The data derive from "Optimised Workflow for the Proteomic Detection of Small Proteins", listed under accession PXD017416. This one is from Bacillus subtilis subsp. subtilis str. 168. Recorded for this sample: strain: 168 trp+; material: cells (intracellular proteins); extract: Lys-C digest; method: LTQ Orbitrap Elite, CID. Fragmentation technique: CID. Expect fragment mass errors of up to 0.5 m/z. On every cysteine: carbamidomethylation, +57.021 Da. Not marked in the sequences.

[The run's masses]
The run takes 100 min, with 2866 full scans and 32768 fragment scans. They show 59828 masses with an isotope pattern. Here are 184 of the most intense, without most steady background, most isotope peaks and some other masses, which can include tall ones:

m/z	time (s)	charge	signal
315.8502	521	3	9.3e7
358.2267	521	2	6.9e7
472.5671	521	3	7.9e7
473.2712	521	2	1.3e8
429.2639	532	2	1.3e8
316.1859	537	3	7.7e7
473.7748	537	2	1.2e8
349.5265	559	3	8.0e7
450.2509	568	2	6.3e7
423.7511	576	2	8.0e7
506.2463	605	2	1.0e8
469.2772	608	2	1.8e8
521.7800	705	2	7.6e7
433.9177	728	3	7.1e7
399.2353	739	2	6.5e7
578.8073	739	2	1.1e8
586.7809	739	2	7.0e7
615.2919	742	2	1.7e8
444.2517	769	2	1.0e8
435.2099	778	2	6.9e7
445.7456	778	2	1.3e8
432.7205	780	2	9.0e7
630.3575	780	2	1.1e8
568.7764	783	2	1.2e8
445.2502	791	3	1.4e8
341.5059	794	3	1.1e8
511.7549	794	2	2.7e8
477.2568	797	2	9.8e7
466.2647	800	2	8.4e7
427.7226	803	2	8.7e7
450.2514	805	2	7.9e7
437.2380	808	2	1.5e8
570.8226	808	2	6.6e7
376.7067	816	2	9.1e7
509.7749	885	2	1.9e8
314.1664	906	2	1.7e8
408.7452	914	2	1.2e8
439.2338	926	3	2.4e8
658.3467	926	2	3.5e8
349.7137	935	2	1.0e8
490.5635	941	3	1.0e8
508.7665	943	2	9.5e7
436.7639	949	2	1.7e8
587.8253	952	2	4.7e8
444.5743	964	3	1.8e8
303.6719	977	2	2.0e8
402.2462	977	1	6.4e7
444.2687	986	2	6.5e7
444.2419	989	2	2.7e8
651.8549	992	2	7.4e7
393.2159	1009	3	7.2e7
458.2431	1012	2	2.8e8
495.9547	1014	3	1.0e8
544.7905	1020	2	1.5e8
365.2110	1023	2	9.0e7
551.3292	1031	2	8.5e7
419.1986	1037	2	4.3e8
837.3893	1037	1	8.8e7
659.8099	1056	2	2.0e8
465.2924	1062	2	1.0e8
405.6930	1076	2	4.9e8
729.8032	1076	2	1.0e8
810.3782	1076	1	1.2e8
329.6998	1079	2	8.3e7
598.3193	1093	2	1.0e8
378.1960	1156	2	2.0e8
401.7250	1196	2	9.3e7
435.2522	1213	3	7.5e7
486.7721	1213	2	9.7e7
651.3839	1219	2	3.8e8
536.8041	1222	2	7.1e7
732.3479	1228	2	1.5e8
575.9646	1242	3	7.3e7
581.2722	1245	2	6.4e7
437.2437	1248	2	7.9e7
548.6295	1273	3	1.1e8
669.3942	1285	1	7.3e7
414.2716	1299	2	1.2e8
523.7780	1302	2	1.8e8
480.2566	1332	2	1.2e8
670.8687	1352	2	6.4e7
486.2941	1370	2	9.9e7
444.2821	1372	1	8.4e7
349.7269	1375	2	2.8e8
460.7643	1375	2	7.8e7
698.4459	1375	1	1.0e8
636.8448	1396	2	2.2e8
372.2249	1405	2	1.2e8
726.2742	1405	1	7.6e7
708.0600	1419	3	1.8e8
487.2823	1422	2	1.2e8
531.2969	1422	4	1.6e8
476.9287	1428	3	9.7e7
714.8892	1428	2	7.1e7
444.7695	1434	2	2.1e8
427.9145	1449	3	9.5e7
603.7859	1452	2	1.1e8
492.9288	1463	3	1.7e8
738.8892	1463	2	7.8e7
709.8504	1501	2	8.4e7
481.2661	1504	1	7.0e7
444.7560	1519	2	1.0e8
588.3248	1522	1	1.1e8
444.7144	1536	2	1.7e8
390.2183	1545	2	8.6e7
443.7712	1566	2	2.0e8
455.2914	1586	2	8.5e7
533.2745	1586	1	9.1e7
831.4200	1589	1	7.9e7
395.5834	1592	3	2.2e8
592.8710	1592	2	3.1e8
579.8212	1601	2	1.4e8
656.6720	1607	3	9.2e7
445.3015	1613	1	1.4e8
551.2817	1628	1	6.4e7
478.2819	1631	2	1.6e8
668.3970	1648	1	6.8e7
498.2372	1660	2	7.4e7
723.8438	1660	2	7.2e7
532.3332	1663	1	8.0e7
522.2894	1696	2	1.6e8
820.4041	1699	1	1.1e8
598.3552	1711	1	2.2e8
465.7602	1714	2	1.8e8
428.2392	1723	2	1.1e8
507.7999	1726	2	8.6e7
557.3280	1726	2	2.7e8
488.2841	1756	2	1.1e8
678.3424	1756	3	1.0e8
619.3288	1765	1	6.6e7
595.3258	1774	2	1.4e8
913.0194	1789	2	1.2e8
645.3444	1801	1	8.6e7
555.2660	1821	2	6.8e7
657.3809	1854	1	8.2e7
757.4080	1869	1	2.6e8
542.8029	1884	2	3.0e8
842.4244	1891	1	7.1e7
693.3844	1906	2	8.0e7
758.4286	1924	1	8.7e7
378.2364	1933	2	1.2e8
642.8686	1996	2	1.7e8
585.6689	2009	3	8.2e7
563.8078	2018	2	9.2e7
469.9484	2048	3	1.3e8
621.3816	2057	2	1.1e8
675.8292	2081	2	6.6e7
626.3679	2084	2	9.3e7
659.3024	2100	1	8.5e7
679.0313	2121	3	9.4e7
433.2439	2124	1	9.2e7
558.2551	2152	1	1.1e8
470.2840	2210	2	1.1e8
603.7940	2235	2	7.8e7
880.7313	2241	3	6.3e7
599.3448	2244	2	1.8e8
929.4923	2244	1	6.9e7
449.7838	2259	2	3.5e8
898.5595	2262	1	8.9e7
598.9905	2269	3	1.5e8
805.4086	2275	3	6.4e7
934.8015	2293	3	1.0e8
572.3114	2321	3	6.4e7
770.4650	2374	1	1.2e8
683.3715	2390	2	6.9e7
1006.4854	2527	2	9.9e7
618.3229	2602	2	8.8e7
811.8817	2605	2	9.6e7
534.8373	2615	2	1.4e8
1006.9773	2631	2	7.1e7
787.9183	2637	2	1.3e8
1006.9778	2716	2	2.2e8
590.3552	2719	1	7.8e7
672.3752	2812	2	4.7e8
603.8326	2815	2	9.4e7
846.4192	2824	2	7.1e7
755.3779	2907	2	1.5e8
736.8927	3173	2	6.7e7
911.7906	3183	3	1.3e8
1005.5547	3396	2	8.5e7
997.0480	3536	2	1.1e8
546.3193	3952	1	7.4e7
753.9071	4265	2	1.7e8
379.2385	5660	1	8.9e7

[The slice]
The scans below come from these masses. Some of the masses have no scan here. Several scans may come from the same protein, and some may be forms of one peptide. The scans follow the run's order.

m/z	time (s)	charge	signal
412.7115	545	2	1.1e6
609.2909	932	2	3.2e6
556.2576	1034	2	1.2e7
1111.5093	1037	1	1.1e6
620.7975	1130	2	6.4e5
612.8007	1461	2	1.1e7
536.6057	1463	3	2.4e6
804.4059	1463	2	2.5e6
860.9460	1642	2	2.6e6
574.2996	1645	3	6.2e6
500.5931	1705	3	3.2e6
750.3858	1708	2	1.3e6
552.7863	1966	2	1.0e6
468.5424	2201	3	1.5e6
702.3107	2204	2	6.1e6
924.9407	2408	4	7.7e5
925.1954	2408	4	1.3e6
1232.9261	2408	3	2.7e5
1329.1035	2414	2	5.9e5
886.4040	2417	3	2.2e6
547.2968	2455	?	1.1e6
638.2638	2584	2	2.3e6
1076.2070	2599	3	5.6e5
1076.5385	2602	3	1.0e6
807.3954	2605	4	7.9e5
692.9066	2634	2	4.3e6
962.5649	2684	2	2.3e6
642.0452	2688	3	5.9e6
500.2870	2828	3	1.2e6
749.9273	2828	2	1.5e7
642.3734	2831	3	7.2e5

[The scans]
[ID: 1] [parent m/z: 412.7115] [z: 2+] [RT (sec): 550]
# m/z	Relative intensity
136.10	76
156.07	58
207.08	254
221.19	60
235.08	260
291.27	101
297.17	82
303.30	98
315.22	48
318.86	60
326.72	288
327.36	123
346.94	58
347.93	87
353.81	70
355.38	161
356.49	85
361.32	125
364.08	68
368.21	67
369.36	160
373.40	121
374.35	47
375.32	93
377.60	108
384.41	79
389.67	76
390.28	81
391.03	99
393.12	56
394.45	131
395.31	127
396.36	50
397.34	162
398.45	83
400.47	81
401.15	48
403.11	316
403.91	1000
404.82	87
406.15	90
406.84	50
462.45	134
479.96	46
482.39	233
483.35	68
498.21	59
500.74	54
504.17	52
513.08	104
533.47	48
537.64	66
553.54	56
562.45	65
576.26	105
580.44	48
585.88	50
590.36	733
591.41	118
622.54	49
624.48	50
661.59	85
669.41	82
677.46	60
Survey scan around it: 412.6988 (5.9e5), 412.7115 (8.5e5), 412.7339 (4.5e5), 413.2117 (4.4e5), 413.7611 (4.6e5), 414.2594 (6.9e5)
Proposed sequence: no reliable match

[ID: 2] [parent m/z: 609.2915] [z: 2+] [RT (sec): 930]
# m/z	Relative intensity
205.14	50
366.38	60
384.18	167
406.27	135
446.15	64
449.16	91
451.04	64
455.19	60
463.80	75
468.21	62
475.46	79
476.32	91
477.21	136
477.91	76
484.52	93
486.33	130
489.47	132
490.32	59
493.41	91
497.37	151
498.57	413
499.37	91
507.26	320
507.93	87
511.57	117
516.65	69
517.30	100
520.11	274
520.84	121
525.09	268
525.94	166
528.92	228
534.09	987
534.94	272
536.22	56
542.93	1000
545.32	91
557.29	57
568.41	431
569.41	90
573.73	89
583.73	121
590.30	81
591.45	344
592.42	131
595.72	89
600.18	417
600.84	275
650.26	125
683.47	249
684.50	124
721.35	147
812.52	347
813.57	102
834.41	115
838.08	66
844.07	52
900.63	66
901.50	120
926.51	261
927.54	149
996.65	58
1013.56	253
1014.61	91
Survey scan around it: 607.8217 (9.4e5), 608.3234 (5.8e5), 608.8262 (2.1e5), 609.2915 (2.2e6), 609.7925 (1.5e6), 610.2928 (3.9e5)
Proposed sequence: LNRLADENSAD
Chance of being right: 99%
Runners-up: none
From: Cysteine synthase (cysK, P37887)
Marked peaks: b(10)^2 (542.93) | b(5) (568.41) | precursor-H2O^2 (600.18) | b(7) (812.52) | b(9)^2 (507.26) | b(8) (926.51) | b(9) (1013.56) | b(6) (683.47) | b(3) (384.18) | b(4) (497.37) | b(8) M+1 (927.54) | y(7) (721.35) | y(4) (406.27) | y(6) (650.26) | b(6) M+1 (684.50) | y(8) (834.41) | b(7) M+1 (813.57) | b(9) M+1 (1014.61) | b(5) M+1 (569.41) | b(8)^2 (463.80) | b(3)-H2O (366.38) | b(9)-NH3 (996.65) | y(2) (205.14)

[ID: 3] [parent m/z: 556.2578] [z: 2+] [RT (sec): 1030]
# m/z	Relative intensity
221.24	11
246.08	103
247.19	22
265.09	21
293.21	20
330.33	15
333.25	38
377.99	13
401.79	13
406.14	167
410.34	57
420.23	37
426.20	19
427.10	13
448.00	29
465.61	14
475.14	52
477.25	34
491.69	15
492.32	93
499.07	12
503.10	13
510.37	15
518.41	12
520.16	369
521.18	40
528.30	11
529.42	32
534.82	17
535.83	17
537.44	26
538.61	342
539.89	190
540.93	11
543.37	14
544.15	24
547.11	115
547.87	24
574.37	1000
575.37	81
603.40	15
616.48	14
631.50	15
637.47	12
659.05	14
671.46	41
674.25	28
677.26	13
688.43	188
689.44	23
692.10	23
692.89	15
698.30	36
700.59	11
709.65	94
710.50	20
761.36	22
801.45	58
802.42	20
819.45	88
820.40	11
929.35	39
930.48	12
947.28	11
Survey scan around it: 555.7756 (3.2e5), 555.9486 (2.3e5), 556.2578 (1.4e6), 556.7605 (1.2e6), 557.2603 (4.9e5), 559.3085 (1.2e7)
Proposed sequence: EYMNPGSSVK
Chance of being right: 99%
Runners-up: none
From: Cysteine synthase (cysK, P37887)
Marked peaks: y(6) (574.37) | b(4)-H2O (520.16) | y(7) (688.43) | b(3)-H2O (406.14) | precursor-H2O^2 (547.11) | y(2) (246.08) | y(8) (819.45) | y(6) M+1 (575.37) | y(8)-H2O (801.45) | y(8)^2 (410.34) | y(7)-NH3 (671.46) | y(3) (333.25) | y(4) (420.23) | y(5) (477.25) | b(6)-H2O (674.25) | y(7) M+1 (689.44) | b(7)-H2O (761.36) | a(2) (265.09) | b(2) (293.21) | y(8) M+1 (820.40)

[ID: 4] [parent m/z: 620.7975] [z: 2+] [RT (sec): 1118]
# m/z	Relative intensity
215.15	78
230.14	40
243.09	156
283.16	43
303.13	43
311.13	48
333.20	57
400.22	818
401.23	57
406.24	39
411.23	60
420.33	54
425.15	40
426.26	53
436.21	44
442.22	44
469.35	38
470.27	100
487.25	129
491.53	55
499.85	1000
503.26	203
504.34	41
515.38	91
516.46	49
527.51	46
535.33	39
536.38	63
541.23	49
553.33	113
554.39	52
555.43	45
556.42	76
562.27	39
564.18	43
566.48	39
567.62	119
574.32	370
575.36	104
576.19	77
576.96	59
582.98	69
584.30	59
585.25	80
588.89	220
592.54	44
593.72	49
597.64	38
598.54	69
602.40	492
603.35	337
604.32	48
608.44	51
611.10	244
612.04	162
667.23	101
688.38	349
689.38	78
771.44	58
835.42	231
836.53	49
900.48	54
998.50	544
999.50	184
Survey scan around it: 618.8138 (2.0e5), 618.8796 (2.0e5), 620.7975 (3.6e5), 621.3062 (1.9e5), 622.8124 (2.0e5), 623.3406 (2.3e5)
Compared with scan 3, this peptide measures about 129.08 Da heavier. Recurring here: scan 3's y(3), y(4), y(6) and y(7).
Proposed sequence: LEYM(+15.99)NPGSSVK
Chance of being right: 99%
Runners-up: none
From: Cysteine synthase (cysK, P37887)
Marked peaks: y(9)^2 (499.85) | y(9) (998.50) | y(6) (574.32) | y(7) (688.38) | y(8) (835.42) | y(9) M+1 (999.50) | b(2) (243.09) | b(4) (553.33) | y(6) M+1 (575.36) | b(5) (667.23) | y(7) M+1 (689.38) | a(2) (215.15) | y(6)-H2O (556.42) | y(3) (333.20) | y(4) (420.33) | b(4) M+1 (554.39) | y(8) M+1 (836.53) | b(4)-H2O (535.33) | b(3) (406.24)

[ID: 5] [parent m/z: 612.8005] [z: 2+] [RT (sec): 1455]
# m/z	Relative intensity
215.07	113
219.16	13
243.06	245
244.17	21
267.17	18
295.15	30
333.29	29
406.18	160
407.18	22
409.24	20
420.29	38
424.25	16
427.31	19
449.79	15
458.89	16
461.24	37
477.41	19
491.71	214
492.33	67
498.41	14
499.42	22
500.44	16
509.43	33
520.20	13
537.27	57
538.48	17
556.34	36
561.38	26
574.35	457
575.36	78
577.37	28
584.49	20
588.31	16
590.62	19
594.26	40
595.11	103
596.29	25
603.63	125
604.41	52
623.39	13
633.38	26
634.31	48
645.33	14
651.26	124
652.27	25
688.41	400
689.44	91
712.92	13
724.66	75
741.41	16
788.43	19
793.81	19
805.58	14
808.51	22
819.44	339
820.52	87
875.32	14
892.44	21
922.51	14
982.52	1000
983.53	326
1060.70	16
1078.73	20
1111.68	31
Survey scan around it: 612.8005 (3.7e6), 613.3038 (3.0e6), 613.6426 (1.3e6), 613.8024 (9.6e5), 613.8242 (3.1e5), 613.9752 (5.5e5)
Relative to scan 4, this peptide measures about 15.99 Da lighter. Recurring here: scan 4's b(2), b(3), y(3), y(4), y(6) and y(7). Shifted by that mass, divided by the ion's charge: scan 4's b(4) to 537.27, b(5) to 651.26, y(8) to 819.44, y(9) to 982.52, y(9)^2 to 491.71.
Proposed sequence: LEYMNPGSSVK
Chance of being right: 99%
Runners-up: none
From: Cysteine synthase (cysK, P37887)
Marked peaks: y(9) (982.52) | y(6) (574.35) | y(7) (688.41) | y(8) (819.44) | y(9) M+1 (983.53) | b(2) (243.06) | y(9)^2 (491.71) | b(3) (406.18) | precursor-H2O^2 (603.63) | b(5) (651.26) | a(2) (215.07) | y(7) M+1 (689.44) | y(8) M+1 (820.52) | y(6) M+1 (575.36) | b(4) (537.27) | b(5)-NH3 (634.31) | y(4) (420.29) | y(10) (1111.68) | y(3) (333.29) | b(5)-H2O (633.38) | b(5) M+1 (652.27) | b(3) M+1 (407.18) | b(8) (892.44)

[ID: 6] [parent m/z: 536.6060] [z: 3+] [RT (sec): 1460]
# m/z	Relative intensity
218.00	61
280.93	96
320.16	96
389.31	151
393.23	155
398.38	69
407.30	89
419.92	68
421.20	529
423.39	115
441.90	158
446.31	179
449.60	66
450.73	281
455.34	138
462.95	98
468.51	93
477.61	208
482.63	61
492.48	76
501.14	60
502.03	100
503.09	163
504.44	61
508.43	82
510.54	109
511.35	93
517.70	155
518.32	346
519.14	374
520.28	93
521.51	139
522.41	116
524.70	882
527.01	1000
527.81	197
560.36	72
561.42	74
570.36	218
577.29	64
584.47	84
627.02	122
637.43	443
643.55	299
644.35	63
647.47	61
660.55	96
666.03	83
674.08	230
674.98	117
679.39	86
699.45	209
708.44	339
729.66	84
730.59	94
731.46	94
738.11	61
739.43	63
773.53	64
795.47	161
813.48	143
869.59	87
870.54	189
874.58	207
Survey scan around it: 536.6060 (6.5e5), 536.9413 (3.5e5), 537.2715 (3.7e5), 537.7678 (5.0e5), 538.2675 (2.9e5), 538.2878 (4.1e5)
Proposed sequence: NRLADENSADVYLK
Chance of being right: 99%
Runners-up: none
From: Cysteine synthase (cysK, P37887)
Marked peaks: y(5) (637.43) | y(6) (708.44) | b(8)^2 (450.73) | b(5) (570.36) | b(6) (699.45) | y(7) (795.47) | b(8)-H2O^2 (441.90) | b(7) (813.48) | b(4) or y(8)^2 (455.34) | y(4) (522.41) | y(3) (423.39) | b(13)^2 (731.46) | b(7)^2 (407.30) | b(11)-H2O^2 (584.47) | b(12)-H2O^2 (666.03) | y(10)^2 (577.29) | y(4)-H2O (504.44)

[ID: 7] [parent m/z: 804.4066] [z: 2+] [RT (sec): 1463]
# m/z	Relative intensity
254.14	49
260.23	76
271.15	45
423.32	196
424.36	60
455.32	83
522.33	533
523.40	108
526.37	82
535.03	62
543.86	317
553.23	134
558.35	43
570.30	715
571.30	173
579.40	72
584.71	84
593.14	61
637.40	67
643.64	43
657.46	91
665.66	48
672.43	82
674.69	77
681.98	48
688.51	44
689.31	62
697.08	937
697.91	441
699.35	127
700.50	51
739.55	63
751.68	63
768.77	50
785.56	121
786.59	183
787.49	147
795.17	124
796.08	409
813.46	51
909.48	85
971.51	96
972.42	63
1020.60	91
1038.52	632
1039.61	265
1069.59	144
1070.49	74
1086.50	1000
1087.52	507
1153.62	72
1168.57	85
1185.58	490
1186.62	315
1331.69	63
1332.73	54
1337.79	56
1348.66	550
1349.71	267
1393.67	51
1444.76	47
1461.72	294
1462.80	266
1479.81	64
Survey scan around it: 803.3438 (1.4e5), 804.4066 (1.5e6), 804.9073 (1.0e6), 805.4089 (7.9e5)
The same neutral mass as scan 6, at another charge and at about the same time. Recurring here: that scan's b(5), b(6), b(7), y(3), y(4) and y(5).
Proposed sequence: NRLADENSADVYLK
Chance of being right: 99%
Runners-up: none
From: Cysteine synthase (cysK, P37887)
Marked peaks: b(10) (1086.50) | b(5) (570.30) | y(9) (1038.52) | b(12) (1348.66) | y(4) (522.33) | b(10) M+1 (1087.52) | b(11) (1185.58) | b(10)^2 (543.86) | b(11) M+1 (1186.62) | b(13) (1461.72) | b(12) M+1 (1349.71) | b(13) M+1 (1462.80) | y(9) M+1 (1039.61) | y(3) (423.32) | b(5) M+1 (571.30) | b(5)-NH3 (553.23) | b(6) (699.35) | precursor-H2O^2 (795.17) | y(4) M+1 (523.40) | b(9) (971.51) | y(9)-H2O (1020.60) | y(8) (909.48) | b(11)-NH3 (1168.57) | b(4) (455.32) | y(2) (260.23) | y(10) (1153.62) | y(5) (637.40) | b(12)-NH3 (1331.69) | b(9) M+1 (972.42) | y(3) M+1 (424.36) | y(12) (1337.79) | b(12)-NH3 M+1 (1332.73) | b(7) (813.46) | b(6) M+1 (700.50) | b(2)-NH3 (254.14) | b(13)-NH3 (1444.76) | b(2) (271.15)

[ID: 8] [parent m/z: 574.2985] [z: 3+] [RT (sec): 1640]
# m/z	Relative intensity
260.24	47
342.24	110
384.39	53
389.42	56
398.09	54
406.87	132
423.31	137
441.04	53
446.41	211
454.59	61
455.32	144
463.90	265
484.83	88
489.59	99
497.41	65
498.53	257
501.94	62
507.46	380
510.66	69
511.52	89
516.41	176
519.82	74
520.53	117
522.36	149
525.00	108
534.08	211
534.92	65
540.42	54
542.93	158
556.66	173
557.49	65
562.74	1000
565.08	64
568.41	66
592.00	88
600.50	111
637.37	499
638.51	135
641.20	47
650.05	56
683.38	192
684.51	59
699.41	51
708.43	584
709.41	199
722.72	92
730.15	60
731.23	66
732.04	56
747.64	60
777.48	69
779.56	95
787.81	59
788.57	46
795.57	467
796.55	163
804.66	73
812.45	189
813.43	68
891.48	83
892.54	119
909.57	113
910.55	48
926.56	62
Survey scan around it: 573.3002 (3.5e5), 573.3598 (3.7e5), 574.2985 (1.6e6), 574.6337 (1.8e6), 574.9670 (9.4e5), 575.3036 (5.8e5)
Compared with scan 7, this peptide measures about 113.08 Da heavier. The peaks in common include that scan's y(2), y(3), y(4), y(5) and y(8). Moved by the same mass: that scan's b(2) to 384.39 (b(3) here), b(4) to 568.41 (b(5) here), b(5) to 683.38 (b(6) here), b(6) to 812.45 (b(7) here), b(7) to 926.56 (b(8) here).
Proposed sequence: LNRLADENSADVYLK
Chance of being right: 99%
Runners-up: none
From: Cysteine synthase (cysK, P37887)
Marked peaks: y(6) (708.43) | y(5) (637.37) | y(7) or y(14)-H2O^2 (795.57) | b(9)^2 (507.46) | b(8)^2 (463.90) | y(8)-H2O^2 (446.41) | y(6) M+1 (709.41) | b(6) (683.38) | b(7) (812.45) | b(10)^2 (542.93) | y(4) (522.36) | y(3) (423.31) | y(5) M+1 (638.51) | b(7)^2 (406.87) | y(8) (909.57) | b(11)^2 (600.50) | b(6)^2 (342.24) | y(8)-H2O (891.48) | y(9)^2 (519.82) | y(14)^2 (804.66) | y(7)-H2O (777.48) | b(7) M+1 (813.43) | b(5) (568.41) | b(4) (497.41) | b(8) (926.56) | y(13)^2 (747.64) | b(6) M+1 (684.51) | b(12)^2 (650.05) | a(5) (540.42) | b(3) (384.39) | y(8) M+1 (910.55) | y(2) (260.24)

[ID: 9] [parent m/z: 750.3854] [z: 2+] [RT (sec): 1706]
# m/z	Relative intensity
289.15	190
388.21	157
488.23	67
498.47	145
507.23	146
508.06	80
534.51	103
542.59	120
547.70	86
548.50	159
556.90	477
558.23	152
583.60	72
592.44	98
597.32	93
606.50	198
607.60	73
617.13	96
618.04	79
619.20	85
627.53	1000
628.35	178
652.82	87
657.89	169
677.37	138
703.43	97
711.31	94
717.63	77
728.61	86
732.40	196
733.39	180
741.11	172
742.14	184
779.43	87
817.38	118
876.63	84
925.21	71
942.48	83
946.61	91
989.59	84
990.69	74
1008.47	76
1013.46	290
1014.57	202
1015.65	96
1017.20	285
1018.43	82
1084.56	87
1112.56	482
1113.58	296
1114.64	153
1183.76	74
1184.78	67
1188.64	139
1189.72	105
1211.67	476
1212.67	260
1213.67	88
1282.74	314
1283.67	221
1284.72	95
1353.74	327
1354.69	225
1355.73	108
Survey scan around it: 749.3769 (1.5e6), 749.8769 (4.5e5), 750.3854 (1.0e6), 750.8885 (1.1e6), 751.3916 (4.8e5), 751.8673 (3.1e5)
Proposed sequence: MDRFTQYAVVAAK
Chance of being right: 99%
Runners-up: none
From: 3-oxoacyl-[acyl-carrier-protein] synthase 2 (fabF, O34340)
Marked peaks: y(11)^2 (627.53) | b(9) (1112.56) | b(9)^2 (556.90) | b(10) (1211.67) | b(12) (1353.74) | b(11) (1282.74) | b(9) M+1 (1113.58) | b(8) (1013.46) | b(10) M+1 (1212.67) | b(12) M+1 (1354.69) | b(11) M+1 (1283.67) | b(8) M+1 (1014.57) | b(10)^2 (606.50) | y(3) (289.15) | y(4) (388.21) | y(6) (558.23) | b(6) (779.43) | b(7) (942.48) | a(10) (1183.76) | b(7)-NH3 (925.21)

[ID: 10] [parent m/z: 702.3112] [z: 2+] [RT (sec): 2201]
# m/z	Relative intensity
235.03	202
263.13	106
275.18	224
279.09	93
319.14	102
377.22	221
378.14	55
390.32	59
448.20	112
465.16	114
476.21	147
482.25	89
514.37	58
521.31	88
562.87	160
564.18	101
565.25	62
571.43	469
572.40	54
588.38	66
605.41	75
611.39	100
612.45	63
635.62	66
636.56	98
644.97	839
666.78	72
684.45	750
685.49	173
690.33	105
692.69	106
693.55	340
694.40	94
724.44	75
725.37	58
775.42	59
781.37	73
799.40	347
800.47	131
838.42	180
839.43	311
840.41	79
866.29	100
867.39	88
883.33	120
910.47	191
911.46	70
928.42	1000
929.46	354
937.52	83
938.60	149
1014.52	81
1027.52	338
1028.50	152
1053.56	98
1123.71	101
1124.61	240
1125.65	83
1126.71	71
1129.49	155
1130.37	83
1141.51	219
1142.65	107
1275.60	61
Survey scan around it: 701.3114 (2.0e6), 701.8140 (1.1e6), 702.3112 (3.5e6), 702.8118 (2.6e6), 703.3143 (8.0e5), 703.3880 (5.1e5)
Proposed sequence: DFNVEDYMDKK
Chance of being right: 99%
Runners-up: none
From: 3-oxoacyl-[acyl-carrier-protein] synthase 2 (fabF, O34340)
Marked peaks: y(7) (928.42) | y(10)^2 (644.97) | y(5) (684.45) | y(9)^2 (571.43) | y(7) M+1 (929.46) | y(6) (799.40) | precursor-H2O^2 (693.55) | y(8) (1027.52) | y(2) (275.18) | b(3) (377.22) | y(9) (1141.51) | a(2) (235.03) | y(5) M+1 (685.49) | b(9) (1129.49) | y(8) M+1 (1028.50) | b(4) (476.21) | y(6) M+1 (800.47) | b(7) (883.33) | a(4) (448.20) | y(9) M+1 (1142.65) | b(2) (263.13) | b(7)-NH3 (866.29) | y(4) (521.31) | b(9) M+1 (1130.37) | b(8) (1014.52) | b(5) (605.41) | y(6)-H2O (781.37) | b(5)-NH3 (588.38) | y(3) (390.32) | y(8)^2 (514.37) | b(3) M+1 (378.14)

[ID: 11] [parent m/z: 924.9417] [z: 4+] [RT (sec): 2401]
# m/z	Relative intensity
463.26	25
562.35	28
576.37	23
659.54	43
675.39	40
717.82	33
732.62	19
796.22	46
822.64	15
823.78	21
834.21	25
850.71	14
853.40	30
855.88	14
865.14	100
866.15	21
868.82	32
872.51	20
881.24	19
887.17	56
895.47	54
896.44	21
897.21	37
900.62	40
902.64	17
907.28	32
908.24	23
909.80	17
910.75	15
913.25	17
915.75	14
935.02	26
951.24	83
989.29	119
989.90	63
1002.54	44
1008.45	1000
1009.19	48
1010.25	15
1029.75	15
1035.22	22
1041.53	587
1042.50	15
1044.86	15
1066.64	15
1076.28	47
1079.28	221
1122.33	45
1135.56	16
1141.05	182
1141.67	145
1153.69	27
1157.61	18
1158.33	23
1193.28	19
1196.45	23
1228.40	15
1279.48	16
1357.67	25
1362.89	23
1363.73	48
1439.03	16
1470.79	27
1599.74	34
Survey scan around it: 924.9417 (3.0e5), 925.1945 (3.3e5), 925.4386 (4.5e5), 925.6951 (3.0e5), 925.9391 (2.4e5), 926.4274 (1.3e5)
Proposed sequence: IYGEIVGYGSTGDAYHITAPAQDGEGGARAMQEAIK
Chance of being right: 90%
Runners-up: none
From: 3-oxoacyl-[acyl-carrier-protein] synthase 2 (fabF, O34340)
Marked peaks: y(30)^3 (1008.45) | y(31)^3 (1041.53) | y(32)^3 (1079.28) | y(34)^3 (1141.05) | y(29)^3 (989.29) | y(17)^2 (865.14) | y(19)^2 (951.24) | b(8) (895.47) | y(21)^2 (1076.28) | y(13)^2 (659.54) | b(6) (675.39) | y(18)^2 (900.62) | y(21)^3 (717.82) | y(28)^3 (935.02) | b(4) (463.26) | y(24)^3 (834.21) | b(5) (576.37) | b(8) M+1 (896.44)

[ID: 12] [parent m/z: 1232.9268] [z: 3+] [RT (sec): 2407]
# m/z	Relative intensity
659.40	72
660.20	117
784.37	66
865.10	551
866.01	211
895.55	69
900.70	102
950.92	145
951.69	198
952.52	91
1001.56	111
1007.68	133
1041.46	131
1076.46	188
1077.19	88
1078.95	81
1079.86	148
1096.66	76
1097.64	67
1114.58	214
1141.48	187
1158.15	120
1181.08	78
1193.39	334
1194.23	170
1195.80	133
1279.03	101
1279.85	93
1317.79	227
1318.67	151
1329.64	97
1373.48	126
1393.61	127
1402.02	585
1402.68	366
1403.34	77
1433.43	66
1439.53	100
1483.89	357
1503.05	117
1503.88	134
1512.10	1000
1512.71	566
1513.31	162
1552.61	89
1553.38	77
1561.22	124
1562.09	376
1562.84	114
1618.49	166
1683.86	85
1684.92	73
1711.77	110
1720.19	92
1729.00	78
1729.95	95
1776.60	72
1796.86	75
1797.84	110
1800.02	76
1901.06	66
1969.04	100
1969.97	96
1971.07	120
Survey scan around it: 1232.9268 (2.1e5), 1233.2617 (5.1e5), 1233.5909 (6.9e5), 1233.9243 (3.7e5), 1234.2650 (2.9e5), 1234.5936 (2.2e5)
The same neutral mass as scan 11, at another charge and at about the same time. Shared peaks include that scan's b(8), y(13)^2, y(17)^2, y(18)^2, y(19)^2, y(21)^2, y(31)^3 and y(32)^3.
Proposed sequence: IYGEIVGYGSTGDAYHITAPAQDGEGGARAMQEAIK
Chance of being right: 90%
Runners-up: none
From: 3-oxoacyl-[acyl-carrier-protein] synthase 2 (fabF, O34340)
Marked peaks: y(30)^2 (1512.10) | y(28)^2 (1402.02) | y(17)^2 (865.10) | y(23)^2 (1193.39) | y(13) (1317.79) | y(11)-NH3 (1114.58) | y(21)^2 (1076.46) | y(13) M+1 (1318.67) | y(19)^2 (950.92) | y(20)^2 (1007.68) | y(31)^3 (1041.46) | y(27)^2 (1373.48) | y(31)^2 (1561.22) | y(17)-NH3 (1711.77) | y(18)^2 (900.70) | y(25)^2 (1279.03) | b(19) (1969.04) | y(26)^2 (1329.64) | b(19) M+1 (1969.97) | y(17) M+1 (1729.95) | b(16) or b(33)^2 (1683.86) | y(32)^3 (1078.95) | y(17) (1729.00) | y(18) (1800.02) | b(17) (1796.86) | y(13)^2 (659.40) | b(8) (895.55) | y(19) (1901.06)

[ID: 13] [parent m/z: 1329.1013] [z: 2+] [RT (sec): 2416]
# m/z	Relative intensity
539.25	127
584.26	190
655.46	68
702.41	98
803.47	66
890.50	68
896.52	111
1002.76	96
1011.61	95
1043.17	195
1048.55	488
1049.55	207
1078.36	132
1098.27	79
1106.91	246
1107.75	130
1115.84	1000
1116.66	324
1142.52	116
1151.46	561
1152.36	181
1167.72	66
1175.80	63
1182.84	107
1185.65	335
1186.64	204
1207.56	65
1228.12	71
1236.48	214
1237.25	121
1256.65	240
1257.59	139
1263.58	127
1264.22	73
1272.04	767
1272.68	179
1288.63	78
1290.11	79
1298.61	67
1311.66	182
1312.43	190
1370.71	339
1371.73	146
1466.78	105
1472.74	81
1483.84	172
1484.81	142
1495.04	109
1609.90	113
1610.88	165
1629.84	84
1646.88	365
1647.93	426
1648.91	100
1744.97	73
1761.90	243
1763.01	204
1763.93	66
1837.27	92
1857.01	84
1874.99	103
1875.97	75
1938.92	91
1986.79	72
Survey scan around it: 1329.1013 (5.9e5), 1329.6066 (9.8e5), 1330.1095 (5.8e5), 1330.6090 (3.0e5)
Proposed sequence: DAGIAPEEIDYINAHGTSTYYNDK
Chance of being right: 99%
Runners-up: none
From: 3-oxoacyl-[acyl-carrier-protein] synthase 2 (fabF, O34340)
Marked peaks: y(19)^2 (1115.84) | y(23)^2 (1272.04) | y(20)^2 (1151.46) | y(9) (1048.55) | y(14) M+1 (1647.93) | y(14) (1646.88) | y(12) (1370.71) | y(10) (1185.65) | y(15) (1761.90) | y(11) (1256.65) | y(22)^2 (1236.48) | y(9) M+1 (1049.55) | y(10) M+1 (1186.64) | y(15) M+1 (1763.01) | y(13) (1483.84) | y(12) M+1 (1371.73) | y(13) M+1 (1484.81) | y(11) M+1 (1257.59) | y(4) (539.25) | b(15) (1609.90) | b(9) (896.52) | y(13)-NH3 (1466.78) | y(16) (1874.99) | y(5) (702.41) | y(17)^2 (1002.76) | b(10) (1011.61) | b(19)-NH3 (1938.92) | y(16)-H2O (1857.01) | y(14)-NH3 (1629.84) | b(14) (1472.74) | y(16) M+1 (1875.97) | y(15)-NH3 (1744.97) | y(7) (890.50) | y(6) (803.47) | y(10)-H2O (1167.72) | y(21)^2 (1207.56)

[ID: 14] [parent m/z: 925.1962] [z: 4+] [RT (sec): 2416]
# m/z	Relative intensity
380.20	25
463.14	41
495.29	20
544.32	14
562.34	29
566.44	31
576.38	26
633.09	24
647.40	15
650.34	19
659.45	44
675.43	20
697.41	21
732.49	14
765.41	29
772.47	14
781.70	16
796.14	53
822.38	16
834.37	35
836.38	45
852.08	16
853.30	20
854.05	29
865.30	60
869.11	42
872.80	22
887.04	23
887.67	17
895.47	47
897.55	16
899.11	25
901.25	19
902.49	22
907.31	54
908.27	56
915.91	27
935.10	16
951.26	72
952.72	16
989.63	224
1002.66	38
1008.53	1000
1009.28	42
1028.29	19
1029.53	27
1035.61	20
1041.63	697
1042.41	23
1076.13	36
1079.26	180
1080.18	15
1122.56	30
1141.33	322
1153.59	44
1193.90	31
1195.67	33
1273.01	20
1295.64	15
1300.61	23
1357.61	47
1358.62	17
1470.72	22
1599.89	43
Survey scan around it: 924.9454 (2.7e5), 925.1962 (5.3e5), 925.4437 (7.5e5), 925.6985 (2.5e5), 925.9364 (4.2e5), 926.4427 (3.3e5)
Proposed sequence: IYGEIVGYGSTGDAYHITAPAQDGEGGARAMQEAIK with an M+1 precursor
Chance of being right: 80%
Runners-up: IYGEIVGYGSTGDAYHITAPAQ(+0.98)DGEGGARAMQEAIK (5%)
Deamidation and a 13C precursor both add about 1 Da.
From: 3-oxoacyl-[acyl-carrier-protein] synthase 2 (fabF, O34340)
Marked peaks (first sequence): y(30)^3 (1008.53) | y(31)^3 (1041.63) | y(34)^3 (1141.33) | y(32)^3 (1079.26) | y(19)^2 (951.26) | b(8) (895.47) | y(13)^2 (659.45) | b(4) (463.14) | y(21)^2 (1076.13) | y(11)^2 (566.44) | b(11)-H2O (1122.56) | b(5) (576.38) | b(17)^2 (899.11) | y(13)-NH3 (1300.61) | b(6) (675.43)

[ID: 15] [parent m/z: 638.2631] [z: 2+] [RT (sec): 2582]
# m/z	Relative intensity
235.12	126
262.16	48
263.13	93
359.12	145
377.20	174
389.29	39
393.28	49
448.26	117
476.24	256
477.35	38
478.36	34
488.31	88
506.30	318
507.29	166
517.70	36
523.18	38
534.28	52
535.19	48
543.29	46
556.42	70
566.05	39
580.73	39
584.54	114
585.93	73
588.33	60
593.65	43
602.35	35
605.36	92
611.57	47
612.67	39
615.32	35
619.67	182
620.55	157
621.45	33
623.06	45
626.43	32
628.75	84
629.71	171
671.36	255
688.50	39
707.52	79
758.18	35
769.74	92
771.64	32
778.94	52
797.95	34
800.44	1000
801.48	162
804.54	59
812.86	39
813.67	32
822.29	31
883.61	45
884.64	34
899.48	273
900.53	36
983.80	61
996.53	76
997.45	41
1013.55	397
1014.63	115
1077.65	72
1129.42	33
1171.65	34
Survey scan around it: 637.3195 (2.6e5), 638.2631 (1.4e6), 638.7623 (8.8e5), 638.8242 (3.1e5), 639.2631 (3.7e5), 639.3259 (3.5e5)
Relative to scan 10, this peptide measures about 128.10 Da lighter. Shared peaks include scan 10's b(2), b(3), b(4), b(5) and b(9). Moved by the same mass: that scan's y(3) to 262.16 (y(2) here), y(4) to 393.28 (y(3) here), y(5) to 556.42 (y(4) here), y(6) to 671.36 (y(5) here), y(7) to 800.44 (y(6) here).
Proposed sequence: DFNVEDYMDK
Chance of being right: 99%
Runners-up: none
From: 3-oxoacyl-[acyl-carrier-protein] synthase 2 (fabF, O34340)
Marked peaks: y(6) (800.44) | y(8) (1013.55) | y(7) (899.48) | b(4) (476.24) | y(5) (671.36) | b(3) (377.20) | y(6) M+1 (801.48) | b(3)-H2O (359.12) | a(2) (235.12) | a(4) (448.26) | y(8) M+1 (1014.63) | b(2) (263.13) | b(5) (605.36) | y(4) (556.42) | b(5)-NH3 (588.33) | y(3) (393.28) | y(2) (262.16) | b(4) M+1 (477.35) | y(7) M+1 (900.53) | b(9) (1129.42)

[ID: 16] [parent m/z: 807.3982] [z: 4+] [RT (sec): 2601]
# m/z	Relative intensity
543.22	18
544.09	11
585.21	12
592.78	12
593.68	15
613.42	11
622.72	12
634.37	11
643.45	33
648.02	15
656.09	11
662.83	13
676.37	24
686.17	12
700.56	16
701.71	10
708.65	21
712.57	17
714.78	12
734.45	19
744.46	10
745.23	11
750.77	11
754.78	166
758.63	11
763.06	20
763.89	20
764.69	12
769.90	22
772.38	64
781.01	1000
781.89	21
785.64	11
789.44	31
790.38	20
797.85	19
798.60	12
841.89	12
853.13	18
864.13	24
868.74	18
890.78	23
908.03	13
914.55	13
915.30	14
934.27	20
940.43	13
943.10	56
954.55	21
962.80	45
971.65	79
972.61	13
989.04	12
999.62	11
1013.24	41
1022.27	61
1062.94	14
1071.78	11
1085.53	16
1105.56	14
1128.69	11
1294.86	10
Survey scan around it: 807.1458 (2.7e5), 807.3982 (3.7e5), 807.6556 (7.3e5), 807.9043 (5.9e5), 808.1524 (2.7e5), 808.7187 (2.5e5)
Proposed sequence: VIQRGDADVMVTGGTEAPLTRMSFAGFSANK
Chance of being right: 90%
Runners-up: none
From: 3-oxoacyl-[acyl-carrier-protein] synthase 2 (fabF, O34340)
Marked peaks: y(14)-H2O^2 (754.78) | y(19)^2 (971.65) | y(20)^2 (1022.27) | y(18)^2 (943.10) | b(12)^2 (643.45) | y(16)^2 (864.13) | y(7)-H2O (676.37) | b(9) (954.55)

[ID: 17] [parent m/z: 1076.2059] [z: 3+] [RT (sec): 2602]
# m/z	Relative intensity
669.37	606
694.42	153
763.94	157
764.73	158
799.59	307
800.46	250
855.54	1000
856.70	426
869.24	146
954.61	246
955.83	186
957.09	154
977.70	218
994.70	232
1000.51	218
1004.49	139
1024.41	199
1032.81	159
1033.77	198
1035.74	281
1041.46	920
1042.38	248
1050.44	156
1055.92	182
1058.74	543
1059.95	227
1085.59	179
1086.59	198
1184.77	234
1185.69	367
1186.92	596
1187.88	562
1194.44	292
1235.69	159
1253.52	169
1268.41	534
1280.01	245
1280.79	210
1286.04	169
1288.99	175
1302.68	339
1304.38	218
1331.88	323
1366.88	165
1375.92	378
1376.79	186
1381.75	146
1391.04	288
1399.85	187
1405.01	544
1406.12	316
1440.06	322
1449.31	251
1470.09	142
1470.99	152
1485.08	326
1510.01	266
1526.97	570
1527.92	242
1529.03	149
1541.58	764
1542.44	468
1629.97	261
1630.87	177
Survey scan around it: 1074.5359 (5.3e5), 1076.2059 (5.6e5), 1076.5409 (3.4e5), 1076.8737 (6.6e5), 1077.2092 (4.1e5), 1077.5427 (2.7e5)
Proposed sequence: VIQRGDADVMVTGGTEAPLTRMSFAGFSANK
Chance of being right: 90%
Runners-up: none
From: 3-oxoacyl-[acyl-carrier-protein] synthase 2 (fabF, O34340)
Marked peaks: b(8) (855.54) | b(6) (669.37) | y(23)^2 (1186.92) | y(14) (1526.97) | b(27)^2 (1405.01) | b(8) M+1 (856.70) | b(25)^2 (1302.68) | y(15)^2 (799.59) | b(16) (1629.97) | b(9) (954.61) | y(25)^2 (1280.01) | y(14) M+1 (1527.92) | b(11) (1184.77) | b(14) (1399.85) | b(10) (1085.59) | b(16) M+1 (1630.87) | y(7) (694.42) | b(14)-H2O (1381.75)

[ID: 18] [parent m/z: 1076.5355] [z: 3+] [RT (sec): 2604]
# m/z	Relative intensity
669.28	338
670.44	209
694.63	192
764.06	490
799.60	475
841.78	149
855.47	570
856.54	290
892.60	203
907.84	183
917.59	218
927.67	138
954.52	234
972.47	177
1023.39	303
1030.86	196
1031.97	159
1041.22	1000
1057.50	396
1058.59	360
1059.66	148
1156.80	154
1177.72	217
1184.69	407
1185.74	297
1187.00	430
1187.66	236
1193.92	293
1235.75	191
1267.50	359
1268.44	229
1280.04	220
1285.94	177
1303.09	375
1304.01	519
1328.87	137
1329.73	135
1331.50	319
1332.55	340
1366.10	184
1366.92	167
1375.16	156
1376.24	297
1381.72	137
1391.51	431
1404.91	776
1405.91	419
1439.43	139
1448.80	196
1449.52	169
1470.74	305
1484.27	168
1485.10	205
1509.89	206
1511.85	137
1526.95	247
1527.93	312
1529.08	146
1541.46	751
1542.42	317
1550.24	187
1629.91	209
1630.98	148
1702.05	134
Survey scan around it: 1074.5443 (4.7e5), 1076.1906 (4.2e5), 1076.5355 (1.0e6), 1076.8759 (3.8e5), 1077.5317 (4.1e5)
Proposed sequence: unassigned

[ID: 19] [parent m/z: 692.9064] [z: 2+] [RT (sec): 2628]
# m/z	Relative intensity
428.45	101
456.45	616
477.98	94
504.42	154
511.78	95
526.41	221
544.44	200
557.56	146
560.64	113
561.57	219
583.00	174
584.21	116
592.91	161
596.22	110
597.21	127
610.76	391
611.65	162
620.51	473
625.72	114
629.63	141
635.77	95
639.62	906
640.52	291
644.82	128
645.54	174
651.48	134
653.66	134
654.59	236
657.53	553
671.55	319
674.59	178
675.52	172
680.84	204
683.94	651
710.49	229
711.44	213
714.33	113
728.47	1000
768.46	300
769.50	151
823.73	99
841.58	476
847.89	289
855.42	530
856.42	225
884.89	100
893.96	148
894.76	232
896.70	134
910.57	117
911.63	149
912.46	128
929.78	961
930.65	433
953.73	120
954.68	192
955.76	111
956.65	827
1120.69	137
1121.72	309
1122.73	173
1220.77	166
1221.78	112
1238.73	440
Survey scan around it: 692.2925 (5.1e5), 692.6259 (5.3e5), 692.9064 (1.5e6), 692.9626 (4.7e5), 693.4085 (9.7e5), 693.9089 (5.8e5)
Proposed sequence: SITELIGNTPIVK
Chance of being right: 99%
Runners-up: none
From: Cysteine synthase (cysK, P37887)
Marked peaks: y(7) (728.47) | precursor-H2O^2 (683.94) | y(4) (456.45) | b(6) (657.53) | y(8) (841.58) | b(12) (1238.73) | y(6) (671.55) | b(11)-H2O (1121.72) | y(7)-H2O (710.49) | b(5)-H2O (526.41) | b(5) (544.44) | y(9) (954.68) | b(12)-H2O (1220.77) | b(9)-H2O (911.63) | y(5) (557.56) | y(9) M+1 (955.76) | y(9)^2 (477.98)

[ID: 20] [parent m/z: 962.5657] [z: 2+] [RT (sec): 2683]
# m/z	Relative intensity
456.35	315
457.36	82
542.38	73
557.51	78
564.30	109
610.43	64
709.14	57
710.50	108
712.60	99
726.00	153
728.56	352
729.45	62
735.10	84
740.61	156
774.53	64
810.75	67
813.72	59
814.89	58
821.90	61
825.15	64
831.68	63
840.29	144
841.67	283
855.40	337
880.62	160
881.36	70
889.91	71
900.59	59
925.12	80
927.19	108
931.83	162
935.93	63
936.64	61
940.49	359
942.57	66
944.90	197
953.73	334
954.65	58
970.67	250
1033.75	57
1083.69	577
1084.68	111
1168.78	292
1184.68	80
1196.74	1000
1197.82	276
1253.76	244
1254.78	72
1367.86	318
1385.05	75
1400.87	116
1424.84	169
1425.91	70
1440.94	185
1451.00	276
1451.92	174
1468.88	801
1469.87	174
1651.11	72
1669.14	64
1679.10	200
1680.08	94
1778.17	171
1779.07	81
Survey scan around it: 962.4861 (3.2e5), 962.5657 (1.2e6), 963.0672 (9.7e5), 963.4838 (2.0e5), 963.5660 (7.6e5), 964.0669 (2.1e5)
Relative to scan 19, this peptide measures about 539.32 Da heavier. The peaks in common include scan 19's y(4), y(5) and y(7). Moved by the same mass: that scan's b(6) to 1196.74 (b(11) here), b(12) to 1778.17 (b(17) here).
Proposed sequence: VRVANSITELIGNTPIVK
Chance of being right: 99%
Runners-up: none
From: Cysteine synthase (cysK, P37887)
Marked peaks: b(11) (1196.74) | b(14) (1468.88) | y(10) or b(10) (1083.69) | y(7) (728.56) | precursor-H2O^2 (953.73) | b(13) (1367.86) | y(4) (456.35) | a(11) (1168.78) | y(8) or b(8) (841.67) | b(14)-H2O (1451.00) | b(11) M+1 (1197.82) | b(9) (970.67) | b(12) (1253.76) | b(16) (1679.10) | a(14) (1440.94) | b(14) M+1 (1469.87) | b(17) (1778.17) | b(7) (740.61) | b(16)^2 (840.29) | y(7)-H2O (710.50) | a(7) (712.60) | b(16) M+1 (1680.08) | b(14)^2 (735.10) | y(4) M+1 (457.36) | b(17) M+1 (1779.07) | y(11) (1184.68) | y(5) (557.51) | y(13) (1385.05) | b(12) M+1 (1254.78) | a(9) (942.57) | b(6)-NH3 (610.43) | y(16) (1669.14) | y(7) M+1 (729.45) | y(9)-H2O (936.64) | a(8) (813.72)

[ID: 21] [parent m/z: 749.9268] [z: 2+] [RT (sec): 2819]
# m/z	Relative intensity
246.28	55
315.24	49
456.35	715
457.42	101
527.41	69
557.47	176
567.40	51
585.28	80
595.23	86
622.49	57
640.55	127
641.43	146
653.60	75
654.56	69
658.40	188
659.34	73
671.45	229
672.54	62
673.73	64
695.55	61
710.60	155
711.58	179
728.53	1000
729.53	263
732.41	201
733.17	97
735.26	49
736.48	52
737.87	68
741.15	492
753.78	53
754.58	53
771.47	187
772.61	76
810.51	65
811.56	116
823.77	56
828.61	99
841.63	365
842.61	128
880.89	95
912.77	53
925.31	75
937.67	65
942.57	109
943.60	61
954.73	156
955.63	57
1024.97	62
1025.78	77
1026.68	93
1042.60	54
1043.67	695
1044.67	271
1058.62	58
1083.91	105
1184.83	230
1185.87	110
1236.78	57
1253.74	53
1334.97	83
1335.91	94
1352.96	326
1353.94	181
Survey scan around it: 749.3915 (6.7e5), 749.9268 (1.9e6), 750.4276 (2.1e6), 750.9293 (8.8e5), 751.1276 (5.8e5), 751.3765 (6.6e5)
Relative to scan 19, this peptide measures about 114.04 Da heavier. Shared peaks include scan 19's y(4), y(5), y(6), y(7), y(8) and y(9). Shifted by that mass: scan 19's b(5) to 658.40 (b(6) here), b(6) to 771.47 (b(7) here), b(12) to 1352.96 (b(13) here).
Proposed sequence: NSITELIGNTPIVK
Chance of being right: 99%
Runners-up: none
From: Cysteine synthase (cysK, P37887)
Marked peaks: y(7) (728.53) | y(4) (456.35) | b(10) (1043.67) | precursor-H2O^2 (741.15) | y(8) (841.63) | b(13) (1352.96) | b(10) M+1 (1044.67) | y(7) M+1 (729.53) | y(11) (1184.83) | y(6) (671.45) | b(6) (658.40) | b(7) (771.47) | b(13) M+1 (1353.94) | y(7)-NH3 (711.58) | y(5) (557.47) | y(9) (954.73) | y(7)-H2O (710.60) | b(6)-NH3 (641.43) | y(8) M+1 (842.61) | b(6)-H2O or y(12)-H2O^2 (640.55) | b(8)-NH3 (811.56) | y(11) M+1 (1185.87) | b(9) (942.57) | y(10) (1083.91) | y(4) M+1 (457.42) | b(8) (828.61) | b(10)-NH3 (1026.68) | b(7) M+1 (772.61) | y(6)-H2O (653.60) | b(6) M+1 (659.34) | b(5)-H2O (527.41) | b(8)-H2O (810.51) | y(9)-NH3 (937.67) | y(6) M+1 (672.54) | b(9) M+1 (943.60) | b(12)-NH3 (1236.78) | y(9) M+1 (955.63) | y(2) (246.28) | b(12) (1253.74) | b(3) (315.24)

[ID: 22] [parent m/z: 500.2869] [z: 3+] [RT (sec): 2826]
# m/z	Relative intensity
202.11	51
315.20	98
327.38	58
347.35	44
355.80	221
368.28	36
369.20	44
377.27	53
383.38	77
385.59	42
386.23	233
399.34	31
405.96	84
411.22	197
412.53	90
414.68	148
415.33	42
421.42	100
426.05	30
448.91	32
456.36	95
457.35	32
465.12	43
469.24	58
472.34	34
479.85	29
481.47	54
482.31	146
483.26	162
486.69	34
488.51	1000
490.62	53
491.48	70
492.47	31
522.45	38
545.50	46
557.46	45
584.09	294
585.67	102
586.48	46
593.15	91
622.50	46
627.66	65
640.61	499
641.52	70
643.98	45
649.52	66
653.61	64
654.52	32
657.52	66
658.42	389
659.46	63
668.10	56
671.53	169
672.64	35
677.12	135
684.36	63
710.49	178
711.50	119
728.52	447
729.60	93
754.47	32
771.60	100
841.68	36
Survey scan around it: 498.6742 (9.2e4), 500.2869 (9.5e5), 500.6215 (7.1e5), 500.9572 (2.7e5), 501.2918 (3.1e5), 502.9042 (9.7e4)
Same neutral mass as scan 21, in a different charge state and at about the same time. Recurring here: that scan's b(3), b(6), b(7), y(4), y(5), y(6), y(7) and y(8).
Proposed sequence: NSITELIGNTPIVK
Chance of being right: 99%
Runners-up: none
From: Cysteine synthase (cysK, P37887)
Marked peaks: y(12)-H2O^2 (640.61) | y(7) (728.52) | b(6) (658.42) | y(11)-H2O^2 (584.09) | b(7)^2 (386.23) | y(7)-H2O^2 (355.80) | y(7)-H2O (710.49) | y(6) (671.53) | b(8)^2 (414.68) | b(13)^2 (677.12) | y(8)^2 (421.42) | b(7) (771.60) | b(3) (315.20) | y(4) (456.36) | y(7) M+1 (729.60) | y(11)^2 (593.15) | y(8)-H2O^2 (412.53) | b(8)-H2O^2 (405.96) | y(12)^2 (649.52) | b(6) M+1 (659.46) | b(2) (202.11) | y(5) (557.46) | y(8) (841.68) | y(6) M+1 (672.64) | y(4) M+1 (457.35)

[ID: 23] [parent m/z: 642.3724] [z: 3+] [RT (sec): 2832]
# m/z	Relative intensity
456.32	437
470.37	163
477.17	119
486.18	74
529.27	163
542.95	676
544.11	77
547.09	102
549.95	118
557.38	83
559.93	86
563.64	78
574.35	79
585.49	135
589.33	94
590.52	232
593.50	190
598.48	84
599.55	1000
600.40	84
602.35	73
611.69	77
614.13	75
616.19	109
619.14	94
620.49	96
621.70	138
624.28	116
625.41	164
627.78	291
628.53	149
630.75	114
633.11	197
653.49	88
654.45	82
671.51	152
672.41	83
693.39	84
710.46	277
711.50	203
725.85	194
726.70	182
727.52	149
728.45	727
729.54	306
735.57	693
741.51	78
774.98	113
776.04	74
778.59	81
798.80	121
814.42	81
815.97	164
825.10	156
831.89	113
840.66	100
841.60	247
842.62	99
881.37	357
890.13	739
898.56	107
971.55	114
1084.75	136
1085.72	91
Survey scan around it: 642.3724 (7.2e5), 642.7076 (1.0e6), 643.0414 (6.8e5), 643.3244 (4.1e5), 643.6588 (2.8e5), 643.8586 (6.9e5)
Against scan 20, this peptide measures about 0.98 Da heavier. Shared peaks include that scan's b(14)^2, b(16)^2, y(4), y(5) and y(7).
Proposed sequence: VRVAN(+0.98)SITELIGNTPIVK
Chance of being right: 85%
Runners-up: none
From: Cysteine synthase (cysK, P37887)
Marked peaks: b(11)^2 (599.55) | b(17)^2 (890.13) | y(7) (728.45) | b(14)^2 (735.57) | y(4) (456.32) | y(7) M+1 (729.54) | y(7)-H2O (710.46) | y(8) (841.60) | y(6) (671.51) | b(10) (1084.75) | b(9) (971.55) | b(16)^2 (840.66) | b(10) M+1 (1085.72) | y(6)-H2O (653.49) | y(6) M+1 (672.41) | y(5) (557.38) | b(7) (741.51) | b(9)^2 (486.18)

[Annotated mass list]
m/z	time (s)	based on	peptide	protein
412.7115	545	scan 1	unknown	-
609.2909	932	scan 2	LNRLADENSAD	cysK
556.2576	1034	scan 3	EYMNPGSSVK	cysK
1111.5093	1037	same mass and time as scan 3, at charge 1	EYMNPGSSVK	cysK
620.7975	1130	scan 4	LEYM(+15.99)NPGSSVK	cysK
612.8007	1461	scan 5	LEYMNPGSSVK	cysK
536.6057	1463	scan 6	NRLADENSADVYLK	cysK
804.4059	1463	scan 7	NRLADENSADVYLK	cysK
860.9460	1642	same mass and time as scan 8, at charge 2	LNRLADENSADVYLK	cysK
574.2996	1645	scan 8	LNRLADENSADVYLK	cysK
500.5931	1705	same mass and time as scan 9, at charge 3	MDRFTQYAVVAAK	fabF
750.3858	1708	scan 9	MDRFTQYAVVAAK	fabF
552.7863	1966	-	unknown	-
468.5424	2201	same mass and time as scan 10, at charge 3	DFNVEDYMDKK	fabF
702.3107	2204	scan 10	DFNVEDYMDKK	fabF
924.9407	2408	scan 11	IYGEIVGYGSTGDAYHITAPAQDGEGGARAMQEAIK	fabF
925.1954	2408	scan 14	IYGEIVGYGSTGDAYHITAPAQDGEGGARAMQEAIK with an M+1 precursor (uncertain)	fabF
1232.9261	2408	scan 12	IYGEIVGYGSTGDAYHITAPAQDGEGGARAMQEAIK	fabF
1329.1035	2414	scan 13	DAGIAPEEIDYINAHGTSTYYNDK	fabF
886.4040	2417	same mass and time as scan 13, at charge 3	DAGIAPEEIDYINAHGTSTYYNDK	fabF
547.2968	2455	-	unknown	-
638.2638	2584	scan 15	DFNVEDYMDK	fabF
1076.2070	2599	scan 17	VIQRGDADVMVTGGTEAPLTRMSFAGFSANK	fabF
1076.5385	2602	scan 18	unknown	-
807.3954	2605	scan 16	VIQRGDADVMVTGGTEAPLTRMSFAGFSANK	fabF
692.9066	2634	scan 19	SITELIGNTPIVK	cysK
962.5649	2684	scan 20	VRVANSITELIGNTPIVK	cysK
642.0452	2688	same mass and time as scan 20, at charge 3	VRVANSITELIGNTPIVK	cysK
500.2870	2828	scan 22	NSITELIGNTPIVK	cysK
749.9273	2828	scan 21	NSITELIGNTPIVK	cysK
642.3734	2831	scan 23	VRVAN(+0.98)SITELIGNTPIVK	cysK

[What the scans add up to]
- Scans 2, 3, 4, 5, 6, 7, 8, 19, 20, 21, 22 and 23: 8 peptides of Cysteine synthase (cysK, P37887). These scans cover residues 2-45 of its 308 residues.
- Scans 9, 10, 11, 12, 13, 14, 15, 16 and 17: 6 peptides of 3-oxoacyl-[acyl-carrier-protein] synthase 2 (fabF, O34340). These scans cover residues 56-66, 71-83, 177-207 and 253-312 of its 413 residues.